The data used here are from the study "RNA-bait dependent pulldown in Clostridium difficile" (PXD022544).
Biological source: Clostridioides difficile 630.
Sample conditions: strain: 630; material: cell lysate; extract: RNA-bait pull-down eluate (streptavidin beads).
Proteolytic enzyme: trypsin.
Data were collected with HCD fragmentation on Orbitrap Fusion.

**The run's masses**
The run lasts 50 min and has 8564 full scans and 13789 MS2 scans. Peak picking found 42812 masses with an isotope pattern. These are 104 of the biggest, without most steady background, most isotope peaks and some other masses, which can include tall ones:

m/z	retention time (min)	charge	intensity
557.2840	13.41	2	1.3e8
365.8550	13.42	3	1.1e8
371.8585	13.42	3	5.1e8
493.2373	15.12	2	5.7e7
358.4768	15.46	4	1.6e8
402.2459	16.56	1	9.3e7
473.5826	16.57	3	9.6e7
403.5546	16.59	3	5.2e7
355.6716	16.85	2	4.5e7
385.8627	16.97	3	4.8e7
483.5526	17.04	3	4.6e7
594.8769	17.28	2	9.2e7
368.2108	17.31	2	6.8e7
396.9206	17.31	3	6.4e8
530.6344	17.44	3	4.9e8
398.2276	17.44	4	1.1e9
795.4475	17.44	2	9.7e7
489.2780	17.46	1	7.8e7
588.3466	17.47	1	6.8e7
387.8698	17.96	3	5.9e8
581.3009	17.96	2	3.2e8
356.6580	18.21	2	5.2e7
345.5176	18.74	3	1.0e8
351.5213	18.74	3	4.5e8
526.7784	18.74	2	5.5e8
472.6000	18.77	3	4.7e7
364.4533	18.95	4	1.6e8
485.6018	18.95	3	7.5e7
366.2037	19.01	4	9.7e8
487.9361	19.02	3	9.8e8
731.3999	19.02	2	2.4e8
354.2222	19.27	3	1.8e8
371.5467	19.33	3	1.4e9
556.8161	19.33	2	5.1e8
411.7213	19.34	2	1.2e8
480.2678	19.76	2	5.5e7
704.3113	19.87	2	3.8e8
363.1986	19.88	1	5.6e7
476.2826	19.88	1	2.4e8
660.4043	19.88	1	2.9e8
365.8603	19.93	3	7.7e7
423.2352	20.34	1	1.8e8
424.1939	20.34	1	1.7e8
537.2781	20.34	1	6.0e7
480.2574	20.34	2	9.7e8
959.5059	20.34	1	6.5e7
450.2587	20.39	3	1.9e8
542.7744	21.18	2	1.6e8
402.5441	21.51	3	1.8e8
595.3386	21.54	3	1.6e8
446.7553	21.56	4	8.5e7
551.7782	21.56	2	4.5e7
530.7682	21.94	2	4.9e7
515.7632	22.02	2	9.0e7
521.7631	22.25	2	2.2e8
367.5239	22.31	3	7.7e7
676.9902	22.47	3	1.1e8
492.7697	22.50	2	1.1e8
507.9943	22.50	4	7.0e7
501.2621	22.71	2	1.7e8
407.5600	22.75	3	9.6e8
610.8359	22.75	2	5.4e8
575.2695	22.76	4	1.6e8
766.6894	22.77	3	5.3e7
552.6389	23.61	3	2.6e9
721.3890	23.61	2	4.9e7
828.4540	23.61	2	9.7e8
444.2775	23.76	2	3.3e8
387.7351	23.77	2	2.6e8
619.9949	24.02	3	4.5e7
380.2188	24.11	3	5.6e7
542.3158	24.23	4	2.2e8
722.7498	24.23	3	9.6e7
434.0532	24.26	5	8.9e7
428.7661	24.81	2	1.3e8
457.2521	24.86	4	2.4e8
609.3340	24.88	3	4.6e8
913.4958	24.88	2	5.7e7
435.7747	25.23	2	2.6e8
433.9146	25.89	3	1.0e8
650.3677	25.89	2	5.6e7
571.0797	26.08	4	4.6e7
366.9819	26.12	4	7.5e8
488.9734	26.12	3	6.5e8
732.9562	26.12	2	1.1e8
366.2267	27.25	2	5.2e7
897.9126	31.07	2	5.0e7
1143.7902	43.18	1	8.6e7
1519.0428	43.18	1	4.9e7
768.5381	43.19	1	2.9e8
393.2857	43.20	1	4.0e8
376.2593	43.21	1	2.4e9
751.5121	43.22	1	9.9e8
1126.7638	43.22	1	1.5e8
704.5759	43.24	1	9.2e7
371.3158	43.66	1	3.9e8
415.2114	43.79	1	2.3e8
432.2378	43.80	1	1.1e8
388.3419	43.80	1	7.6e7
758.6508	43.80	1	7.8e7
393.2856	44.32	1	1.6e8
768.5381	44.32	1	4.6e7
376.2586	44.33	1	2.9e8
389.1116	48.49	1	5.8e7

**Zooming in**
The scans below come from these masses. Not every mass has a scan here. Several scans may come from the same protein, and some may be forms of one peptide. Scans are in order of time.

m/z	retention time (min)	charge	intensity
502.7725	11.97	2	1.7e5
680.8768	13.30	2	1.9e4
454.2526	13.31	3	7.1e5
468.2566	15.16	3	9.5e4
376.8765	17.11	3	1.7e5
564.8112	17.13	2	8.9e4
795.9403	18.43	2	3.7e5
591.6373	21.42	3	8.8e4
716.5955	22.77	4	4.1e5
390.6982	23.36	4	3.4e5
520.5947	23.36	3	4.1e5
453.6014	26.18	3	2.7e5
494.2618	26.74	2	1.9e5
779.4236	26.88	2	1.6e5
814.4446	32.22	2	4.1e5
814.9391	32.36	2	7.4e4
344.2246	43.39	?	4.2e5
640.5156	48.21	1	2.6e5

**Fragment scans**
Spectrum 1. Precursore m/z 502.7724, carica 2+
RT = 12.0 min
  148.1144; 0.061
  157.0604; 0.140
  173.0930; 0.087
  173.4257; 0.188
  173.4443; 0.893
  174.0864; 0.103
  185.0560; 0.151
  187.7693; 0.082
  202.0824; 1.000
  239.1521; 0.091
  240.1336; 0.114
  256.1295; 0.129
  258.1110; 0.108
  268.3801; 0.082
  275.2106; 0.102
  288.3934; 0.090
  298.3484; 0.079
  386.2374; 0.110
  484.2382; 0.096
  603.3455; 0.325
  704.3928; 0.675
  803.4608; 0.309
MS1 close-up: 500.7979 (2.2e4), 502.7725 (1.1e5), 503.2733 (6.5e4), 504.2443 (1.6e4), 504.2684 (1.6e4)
Best match: SNVTAEQKK - very high
Protein: Nitrite and sulfite reductase subunit (CD630_17960, Q187A4)
Ion assignments: 173.0930: internal TA, 174.0864: a2+, 185.0560: b2-NH3+, 202.0824: b2+, 275.2106: y2+, 386.2374: y3-NH3+, 603.3455: y5+, 704.3928: y6+, 803.4608: y7+

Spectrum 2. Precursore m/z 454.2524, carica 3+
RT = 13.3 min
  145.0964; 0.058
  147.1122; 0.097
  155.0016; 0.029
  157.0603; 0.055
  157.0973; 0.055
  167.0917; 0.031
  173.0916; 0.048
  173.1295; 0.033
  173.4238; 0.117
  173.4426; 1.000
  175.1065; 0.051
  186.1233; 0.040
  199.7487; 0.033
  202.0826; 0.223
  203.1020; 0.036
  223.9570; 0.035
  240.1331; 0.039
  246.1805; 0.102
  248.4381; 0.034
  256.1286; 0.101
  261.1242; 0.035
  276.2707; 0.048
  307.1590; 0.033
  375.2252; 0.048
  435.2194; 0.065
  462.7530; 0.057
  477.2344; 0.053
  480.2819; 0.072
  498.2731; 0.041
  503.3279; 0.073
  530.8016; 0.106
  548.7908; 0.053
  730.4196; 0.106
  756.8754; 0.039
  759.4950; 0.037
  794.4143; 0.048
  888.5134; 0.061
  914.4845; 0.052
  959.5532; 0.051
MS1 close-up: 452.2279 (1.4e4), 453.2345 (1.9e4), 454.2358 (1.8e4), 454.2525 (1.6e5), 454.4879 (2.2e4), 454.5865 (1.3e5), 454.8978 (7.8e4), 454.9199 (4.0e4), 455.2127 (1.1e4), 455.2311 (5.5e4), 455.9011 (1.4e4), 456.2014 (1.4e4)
Best match: SNVTAEQKKEVK - very high
Protein: Nitrite and sulfite reductase subunit (CD630_17960, Q187A4)
Ion assignments: 147.1122: y1+, 202.0826: b2+, 246.1805: y2+, 375.2252: y3+, 480.2819: y8++, 503.3279: y4+, 530.8016: y9++, 888.5134: y7+, 959.5532: y8+

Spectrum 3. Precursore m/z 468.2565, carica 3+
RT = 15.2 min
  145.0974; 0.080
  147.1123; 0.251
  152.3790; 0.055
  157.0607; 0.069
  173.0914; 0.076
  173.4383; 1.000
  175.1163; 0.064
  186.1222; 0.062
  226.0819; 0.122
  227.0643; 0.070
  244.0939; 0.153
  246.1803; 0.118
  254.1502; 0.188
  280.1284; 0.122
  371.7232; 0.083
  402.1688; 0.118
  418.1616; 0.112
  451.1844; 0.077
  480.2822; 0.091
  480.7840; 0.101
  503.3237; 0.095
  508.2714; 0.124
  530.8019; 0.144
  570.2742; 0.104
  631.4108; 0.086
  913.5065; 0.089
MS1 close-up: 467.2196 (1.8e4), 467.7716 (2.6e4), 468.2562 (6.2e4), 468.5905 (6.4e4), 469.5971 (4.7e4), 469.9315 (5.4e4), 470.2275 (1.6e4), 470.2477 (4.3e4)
Compared with scan 2, the neutral mass is about 42.01 Da heavier. The peaks in common include scan 2's y1+, y2+, y4+, y8++ and y9++. Shifted by that mass: scan 2's b2+ to 244.0939.
Best match: (+42.01)-SNVTAEQKKEVK - very high
Protein: Nitrite and sulfite reductase subunit (CD630_17960, Q187A4)
Ion assignments: 147.1123: y1+, 226.0819: b2-H2O+, 227.0643: b2-NH3+, 244.0939: b2+, 246.1803: y2+, 371.7232: y6-NH3++, 480.2822: y8++, 480.7840: y8++ 13C, 503.3237: y4+, 530.8019: y9++, 631.4108: y5+

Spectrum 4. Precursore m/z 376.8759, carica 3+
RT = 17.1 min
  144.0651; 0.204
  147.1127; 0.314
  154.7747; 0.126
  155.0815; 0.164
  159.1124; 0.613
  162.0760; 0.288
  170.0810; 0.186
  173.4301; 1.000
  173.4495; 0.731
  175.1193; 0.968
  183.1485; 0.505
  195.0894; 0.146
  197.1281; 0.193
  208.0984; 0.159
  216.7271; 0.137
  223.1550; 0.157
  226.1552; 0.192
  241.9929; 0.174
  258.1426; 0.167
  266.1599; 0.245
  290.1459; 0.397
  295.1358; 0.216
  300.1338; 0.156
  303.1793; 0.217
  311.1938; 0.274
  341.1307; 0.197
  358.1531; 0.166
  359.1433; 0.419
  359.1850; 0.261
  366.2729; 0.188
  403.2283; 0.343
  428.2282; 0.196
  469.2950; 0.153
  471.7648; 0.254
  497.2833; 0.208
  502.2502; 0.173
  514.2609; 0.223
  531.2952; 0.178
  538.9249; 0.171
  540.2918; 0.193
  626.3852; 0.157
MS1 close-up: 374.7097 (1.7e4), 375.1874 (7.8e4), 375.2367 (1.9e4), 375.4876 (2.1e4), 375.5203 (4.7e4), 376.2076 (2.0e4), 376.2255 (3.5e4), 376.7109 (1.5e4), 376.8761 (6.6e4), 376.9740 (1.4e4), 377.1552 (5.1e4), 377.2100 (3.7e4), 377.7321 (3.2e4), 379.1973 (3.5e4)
Best match: SVRPGTQIDR - very high
Protein: Nitrite and sulfite reductase subunit (CD630_17960, Q187A4)
Ion assignments: 159.1124: a2+, 175.1193: y1+, 290.1459: y2+, 403.2283: y3+, 471.7648: y8++, 497.2833: b5+, 514.2609: y4-NH3+, 531.2952: y4+

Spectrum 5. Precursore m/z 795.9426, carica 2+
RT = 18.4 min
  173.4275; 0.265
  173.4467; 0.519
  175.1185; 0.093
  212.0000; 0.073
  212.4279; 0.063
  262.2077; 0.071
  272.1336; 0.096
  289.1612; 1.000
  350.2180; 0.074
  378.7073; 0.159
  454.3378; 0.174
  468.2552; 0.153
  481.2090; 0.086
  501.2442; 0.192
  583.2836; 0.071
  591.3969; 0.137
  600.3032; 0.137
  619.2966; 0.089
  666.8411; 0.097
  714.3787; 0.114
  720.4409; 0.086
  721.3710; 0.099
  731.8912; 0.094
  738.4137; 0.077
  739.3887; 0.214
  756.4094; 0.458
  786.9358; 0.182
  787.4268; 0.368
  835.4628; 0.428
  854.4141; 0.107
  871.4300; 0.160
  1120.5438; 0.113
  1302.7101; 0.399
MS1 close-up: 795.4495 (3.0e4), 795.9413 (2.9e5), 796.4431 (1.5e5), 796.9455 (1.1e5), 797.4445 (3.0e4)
Best match: no confident match

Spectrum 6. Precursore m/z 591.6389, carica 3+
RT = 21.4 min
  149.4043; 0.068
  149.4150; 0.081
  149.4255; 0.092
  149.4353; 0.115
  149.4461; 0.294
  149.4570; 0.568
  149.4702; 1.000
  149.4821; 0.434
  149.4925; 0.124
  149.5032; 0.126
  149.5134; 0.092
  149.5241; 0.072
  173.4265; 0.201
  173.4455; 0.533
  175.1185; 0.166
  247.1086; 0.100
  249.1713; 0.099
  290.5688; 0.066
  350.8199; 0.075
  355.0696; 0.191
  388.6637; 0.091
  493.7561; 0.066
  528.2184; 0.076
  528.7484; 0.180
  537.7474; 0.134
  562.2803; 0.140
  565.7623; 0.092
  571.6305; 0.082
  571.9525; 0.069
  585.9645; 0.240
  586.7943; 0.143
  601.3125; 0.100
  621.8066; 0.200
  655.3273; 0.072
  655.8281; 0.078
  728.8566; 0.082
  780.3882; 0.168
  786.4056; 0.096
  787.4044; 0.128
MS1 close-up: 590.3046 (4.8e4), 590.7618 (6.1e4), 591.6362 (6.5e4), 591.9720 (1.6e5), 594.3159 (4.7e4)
Best match: GRGFLPSRDGEHFAAR - high
Protein: Nitrite and sulfite reductase subunit (CD630_17960, Q187A4)
Ion assignments: 175.1185: y1+, 493.7561: b9++, 585.9645: parent-NH3+++, 586.7943: b11++, 601.3125: y5+, 621.8066: y11++, 655.3273: b12++, 655.8281: b12++ 13C, 728.8566: b13++, 780.3882: y14++

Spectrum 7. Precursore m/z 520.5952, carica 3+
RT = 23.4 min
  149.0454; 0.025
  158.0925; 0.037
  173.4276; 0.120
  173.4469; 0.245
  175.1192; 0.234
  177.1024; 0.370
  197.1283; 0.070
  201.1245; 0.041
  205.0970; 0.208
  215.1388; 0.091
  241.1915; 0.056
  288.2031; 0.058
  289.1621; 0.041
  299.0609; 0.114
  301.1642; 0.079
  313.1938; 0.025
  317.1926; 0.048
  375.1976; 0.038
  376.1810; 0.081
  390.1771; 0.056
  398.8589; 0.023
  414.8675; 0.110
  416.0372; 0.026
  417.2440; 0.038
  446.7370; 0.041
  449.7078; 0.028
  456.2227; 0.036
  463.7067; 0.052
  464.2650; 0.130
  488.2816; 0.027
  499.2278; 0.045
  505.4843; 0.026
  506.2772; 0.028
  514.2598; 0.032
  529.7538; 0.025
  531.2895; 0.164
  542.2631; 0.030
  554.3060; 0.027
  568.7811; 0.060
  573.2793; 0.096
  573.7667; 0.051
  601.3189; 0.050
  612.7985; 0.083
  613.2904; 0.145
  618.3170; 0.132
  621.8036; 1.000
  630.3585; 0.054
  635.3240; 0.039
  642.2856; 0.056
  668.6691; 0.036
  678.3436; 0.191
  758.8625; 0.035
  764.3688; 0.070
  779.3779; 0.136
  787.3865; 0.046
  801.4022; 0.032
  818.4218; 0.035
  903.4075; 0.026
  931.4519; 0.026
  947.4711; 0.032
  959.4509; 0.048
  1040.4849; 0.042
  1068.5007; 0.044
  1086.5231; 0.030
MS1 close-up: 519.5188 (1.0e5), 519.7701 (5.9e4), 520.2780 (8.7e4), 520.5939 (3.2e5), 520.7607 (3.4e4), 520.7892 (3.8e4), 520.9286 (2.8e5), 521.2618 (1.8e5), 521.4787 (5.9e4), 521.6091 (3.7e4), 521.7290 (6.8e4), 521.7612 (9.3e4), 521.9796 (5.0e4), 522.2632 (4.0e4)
Compared with scan 6, the neutral mass is about 213.13 Da lighter. The peaks in common include scan 6's y1+, y5+ and y11++.
Best match: GFLPSRDGEHFAAR - very high
Protein: Nitrite and sulfite reductase subunit (CD630_17960, Q187A4)
Ion assignments: 158.0925: y1-NH3+, 175.1192: y1+, 177.1024: a2+, 205.0970: b2+, 301.1642: y5++, 317.1926: y3+, 414.8675: y11+++, 456.2227: internal PSRD, 464.2650: y4+, 529.7538: y9++, 573.2793: y10++, 601.3189: y5+, 612.7985: y11-H2O++, 613.2904: b11-H2O++, 621.8036: y11++, 642.2856: internal PSRDGE, 678.3436: y12++, 787.3865: y7+, 959.4509: b9+

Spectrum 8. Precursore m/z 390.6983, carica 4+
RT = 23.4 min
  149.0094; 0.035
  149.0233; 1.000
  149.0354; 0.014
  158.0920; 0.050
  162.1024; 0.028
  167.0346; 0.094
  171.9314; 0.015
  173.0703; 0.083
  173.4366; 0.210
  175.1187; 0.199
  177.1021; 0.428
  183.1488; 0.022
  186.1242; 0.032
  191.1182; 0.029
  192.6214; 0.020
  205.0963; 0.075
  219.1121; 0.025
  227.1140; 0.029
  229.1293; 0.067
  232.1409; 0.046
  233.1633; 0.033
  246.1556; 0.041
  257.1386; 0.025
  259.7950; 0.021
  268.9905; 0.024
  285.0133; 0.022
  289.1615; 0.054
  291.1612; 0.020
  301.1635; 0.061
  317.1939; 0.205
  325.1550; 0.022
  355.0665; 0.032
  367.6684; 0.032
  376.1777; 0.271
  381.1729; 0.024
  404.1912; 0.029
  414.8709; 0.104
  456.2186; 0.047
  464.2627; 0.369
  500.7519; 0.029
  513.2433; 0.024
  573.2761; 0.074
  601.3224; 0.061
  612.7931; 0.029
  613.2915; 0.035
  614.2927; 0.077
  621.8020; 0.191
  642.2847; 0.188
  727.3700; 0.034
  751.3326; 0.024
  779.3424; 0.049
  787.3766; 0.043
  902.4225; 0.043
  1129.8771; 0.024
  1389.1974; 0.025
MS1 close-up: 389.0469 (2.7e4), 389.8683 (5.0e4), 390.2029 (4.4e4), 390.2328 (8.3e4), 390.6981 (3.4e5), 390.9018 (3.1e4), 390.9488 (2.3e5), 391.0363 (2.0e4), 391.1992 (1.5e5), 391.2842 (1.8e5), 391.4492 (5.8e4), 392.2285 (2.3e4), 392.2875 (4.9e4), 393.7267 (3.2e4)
Same neutral mass as scan 7, at another charge and at about the same time. The peaks in common include that scan's y3+, y4+, y5+, y5++, y7+, y10++, y11++ and y11+++.
Best match: GFLPSRDGEHFAAR - very high
Protein: Nitrite and sulfite reductase subunit (CD630_17960, Q187A4)
Ion assignments: 158.0920: y1-NH3+, 175.1187: y1+, 177.1021: a2+, 191.1182: internal FA-CO, 205.0963: b2+, 219.1121: internal FA, 229.1293: y2-NH3+, 246.1556: y2+, 301.1635: y5++, 317.1939: y3+, 414.8709: y11+++, 456.2186: internal PSRD, 464.2627: y4+, 513.2433: internal PSRDG, 573.2761: y10++, 601.3224: y5+, 612.7931: y11-H2O++, 613.2915: b11-H2O++, 621.8020: y11++, 642.2847: internal PSRDGE, 787.3766: y7+, 902.4225: y8+

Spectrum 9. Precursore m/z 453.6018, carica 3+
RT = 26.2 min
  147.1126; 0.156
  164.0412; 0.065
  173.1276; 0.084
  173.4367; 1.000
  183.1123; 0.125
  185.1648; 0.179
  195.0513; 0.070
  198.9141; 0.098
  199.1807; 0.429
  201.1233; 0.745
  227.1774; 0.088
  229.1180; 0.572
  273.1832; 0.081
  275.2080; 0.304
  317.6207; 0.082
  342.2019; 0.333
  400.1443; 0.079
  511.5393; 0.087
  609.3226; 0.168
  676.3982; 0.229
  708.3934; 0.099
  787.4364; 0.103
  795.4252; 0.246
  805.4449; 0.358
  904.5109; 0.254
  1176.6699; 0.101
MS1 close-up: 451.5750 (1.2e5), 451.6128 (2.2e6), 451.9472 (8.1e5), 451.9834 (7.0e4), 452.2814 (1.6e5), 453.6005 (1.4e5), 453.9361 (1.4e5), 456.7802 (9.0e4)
Best match: ILDLVENSSIKK - very high
Protein: K/Mg/Cd/Cu/Zn/Na/Ca/Na/H-transporting P-type ATPase (CD630_03130, Q18D50)
Ion assignments: 147.1126: y1+, 199.1807: a2+, 227.1774: b2+, 275.2080: y2+, 342.2019: b3+, 676.3982: y6+, 787.4364: y7-H2O+, 805.4449: y7+, 904.5109: y8+

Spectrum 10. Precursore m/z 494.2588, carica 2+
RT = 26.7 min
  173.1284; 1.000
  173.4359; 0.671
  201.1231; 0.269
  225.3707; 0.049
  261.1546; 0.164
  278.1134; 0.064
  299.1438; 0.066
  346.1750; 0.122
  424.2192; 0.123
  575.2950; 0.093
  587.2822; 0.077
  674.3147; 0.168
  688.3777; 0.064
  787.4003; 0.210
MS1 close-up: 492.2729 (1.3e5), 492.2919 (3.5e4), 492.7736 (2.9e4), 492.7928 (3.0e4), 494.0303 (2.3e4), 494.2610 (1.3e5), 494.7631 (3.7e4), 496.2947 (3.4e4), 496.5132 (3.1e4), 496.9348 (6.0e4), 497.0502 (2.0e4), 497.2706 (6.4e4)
Best match: SILSYYNK - very high
Protein: K/Mg/Cd/Cu/Zn/Na/Ca/Na/H-transporting P-type ATPase (CD630_03130, Q18D50)
Ion assignments: 173.1284: a2+, 201.1231: b2+, 261.1546: y2+, 278.1134: internal YN, 424.2192: y3+, 587.2822: y4+, 674.3147: y5+, 787.4003: y6+

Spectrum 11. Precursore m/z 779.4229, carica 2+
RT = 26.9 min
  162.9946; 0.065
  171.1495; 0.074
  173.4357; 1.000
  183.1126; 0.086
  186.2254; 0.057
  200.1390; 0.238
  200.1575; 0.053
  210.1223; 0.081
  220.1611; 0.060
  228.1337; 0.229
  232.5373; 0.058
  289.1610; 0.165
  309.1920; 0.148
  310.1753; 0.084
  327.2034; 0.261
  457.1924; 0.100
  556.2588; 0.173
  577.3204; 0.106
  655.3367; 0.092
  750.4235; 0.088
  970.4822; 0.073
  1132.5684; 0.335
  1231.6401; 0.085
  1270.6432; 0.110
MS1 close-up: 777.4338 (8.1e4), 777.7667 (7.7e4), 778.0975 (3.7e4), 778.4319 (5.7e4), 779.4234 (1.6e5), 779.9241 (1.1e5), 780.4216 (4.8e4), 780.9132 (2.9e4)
Best match: QVVVPTEEVVETTK - high
Protein: Transcription termination/antitermination protein NusG (nusG, Q18CE6)
Ion assignments: 200.1390: a2+, 210.1223: b2-H2O+, 228.1337: b2+, 309.1920: b3-H2O+, 310.1753: b3-NH3+, 327.2034: b3+, 457.1924: internal PTEE, 556.2588: internal PTEEV, 577.3204: y5+, 1132.5684: y10+, 1231.6401: y11+

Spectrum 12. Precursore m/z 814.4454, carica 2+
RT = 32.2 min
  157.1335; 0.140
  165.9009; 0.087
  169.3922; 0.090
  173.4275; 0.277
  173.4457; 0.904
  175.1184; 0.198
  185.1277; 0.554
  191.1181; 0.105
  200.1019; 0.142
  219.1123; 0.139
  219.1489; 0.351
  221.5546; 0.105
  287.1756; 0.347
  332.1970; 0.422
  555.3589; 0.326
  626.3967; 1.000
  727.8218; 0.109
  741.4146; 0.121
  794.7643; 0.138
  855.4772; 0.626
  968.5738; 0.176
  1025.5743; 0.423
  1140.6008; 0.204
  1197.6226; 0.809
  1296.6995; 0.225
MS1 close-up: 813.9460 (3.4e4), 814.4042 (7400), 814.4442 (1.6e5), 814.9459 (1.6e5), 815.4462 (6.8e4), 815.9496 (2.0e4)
Best match: IAFVGDGINDAPVLAR - very high
Protein: K/Mg/Cd/Cu/Zn/Na/Ca/Na/H-transporting P-type ATPase (CD630_03130, Q18D50)
Ion assignments: 157.1335: a2+, 175.1184: y1+, 185.1277: b2+, 191.1181: internal AF-CO, 219.1123: internal AF, 332.1970: b3+, 555.3589: y5+, 626.3967: y6+, 741.4146: y7+, 855.4772: y8+, 1025.5743: y10+, 1140.6008: y11+, 1197.6226: y12+, 1296.6995: y13+

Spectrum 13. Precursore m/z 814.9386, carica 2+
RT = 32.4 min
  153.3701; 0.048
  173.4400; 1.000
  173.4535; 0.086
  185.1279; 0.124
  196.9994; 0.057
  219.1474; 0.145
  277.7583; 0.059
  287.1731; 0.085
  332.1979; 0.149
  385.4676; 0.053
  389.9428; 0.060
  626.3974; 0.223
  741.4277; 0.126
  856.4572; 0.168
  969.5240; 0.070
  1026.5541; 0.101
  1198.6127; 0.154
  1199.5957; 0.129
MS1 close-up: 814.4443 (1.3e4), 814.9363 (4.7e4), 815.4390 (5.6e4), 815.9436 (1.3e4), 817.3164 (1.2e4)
Relative to scan 12, this peptide measures about 0.99 Da heavier. Recurring here: that scan's b2+, b3+, y6+ and y7+. Moved by the same mass: that scan's y8+ to 856.4572, y10+ to 1026.5541, y12+ to 1198.6127.
Best match: IAFVGDGIN(+0.98)DAPVLAR - very high
Protein: K/Mg/Cd/Cu/Zn/Na/Ca/Na/H-transporting P-type ATPase (CD630_03130, Q18D50)
Ion assignments: 185.1279: b2+, 332.1979: b3+, 626.3974: y6+, 741.4277: y7+, 856.4572: y8+, 969.5240: y9+, 1026.5541: y10+, 1198.6127: y12+

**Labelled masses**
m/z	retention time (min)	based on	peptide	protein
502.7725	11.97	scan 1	SNVTAEQKK	Nitrite and sulfite reductase subunit (Q187A4)
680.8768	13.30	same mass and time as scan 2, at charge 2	SNVTAEQKKEVK	Nitrite and sulfite reductase subunit (Q187A4)
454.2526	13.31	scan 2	SNVTAEQKKEVK	Nitrite and sulfite reductase subunit (Q187A4)
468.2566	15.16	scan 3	(+42.01)-SNVTAEQKKEVK	Nitrite and sulfite reductase subunit (Q187A4)
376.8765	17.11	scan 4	SVRPGTQIDR	Nitrite and sulfite reductase subunit (Q187A4)
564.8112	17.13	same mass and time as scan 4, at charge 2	SVRPGTQIDR	Nitrite and sulfite reductase subunit (Q187A4)
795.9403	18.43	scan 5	unknown	-
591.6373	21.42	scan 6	GRGFLPSRDGEHFAAR	Nitrite and sulfite reductase subunit (Q187A4)
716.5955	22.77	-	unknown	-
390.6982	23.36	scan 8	GFLPSRDGEHFAAR	Nitrite and sulfite reductase subunit (Q187A4)
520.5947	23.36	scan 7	GFLPSRDGEHFAAR	Nitrite and sulfite reductase subunit (Q187A4)
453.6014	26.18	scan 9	ILDLVENSSIKK	K/Mg/Cd/Cu/Zn/Na/Ca/Na/H-transporting P-type ATPase (Q18D50)
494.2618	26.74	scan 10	SILSYYNK	K/Mg/Cd/Cu/Zn/Na/Ca/Na/H-transporting P-type ATPase (Q18D50)
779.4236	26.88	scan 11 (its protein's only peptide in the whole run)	QVVVPTEEVVETTK	nusG (rests on one peptide)
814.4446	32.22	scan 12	IAFVGDGINDAPVLAR	K/Mg/Cd/Cu/Zn/Na/Ca/Na/H-transporting P-type ATPase (Q18D50)
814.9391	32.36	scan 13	IAFVGDGIN(+0.98)DAPVLAR	K/Mg/Cd/Cu/Zn/Na/Ca/Na/H-transporting P-type ATPase (Q18D50)
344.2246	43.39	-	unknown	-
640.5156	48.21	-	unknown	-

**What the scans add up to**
- Scans 1, 2, 3, 4, 6, 7 and 8: 5 peptides of Nitrite and sulfite reductase subunit (CD630_17960, Q187A4). These scans cover residues 2-29 and 237-246 of its 315 residues.
- Scans 9, 10, 12 and 13: 3 peptides of K/Mg/Cd/Cu/Zn/Na/Ca/Na/H-transporting P-type ATPase (CD630_03130, Q18D50). These scans cover residues 391-402, 542-549 and 687-702 of its 795 residues.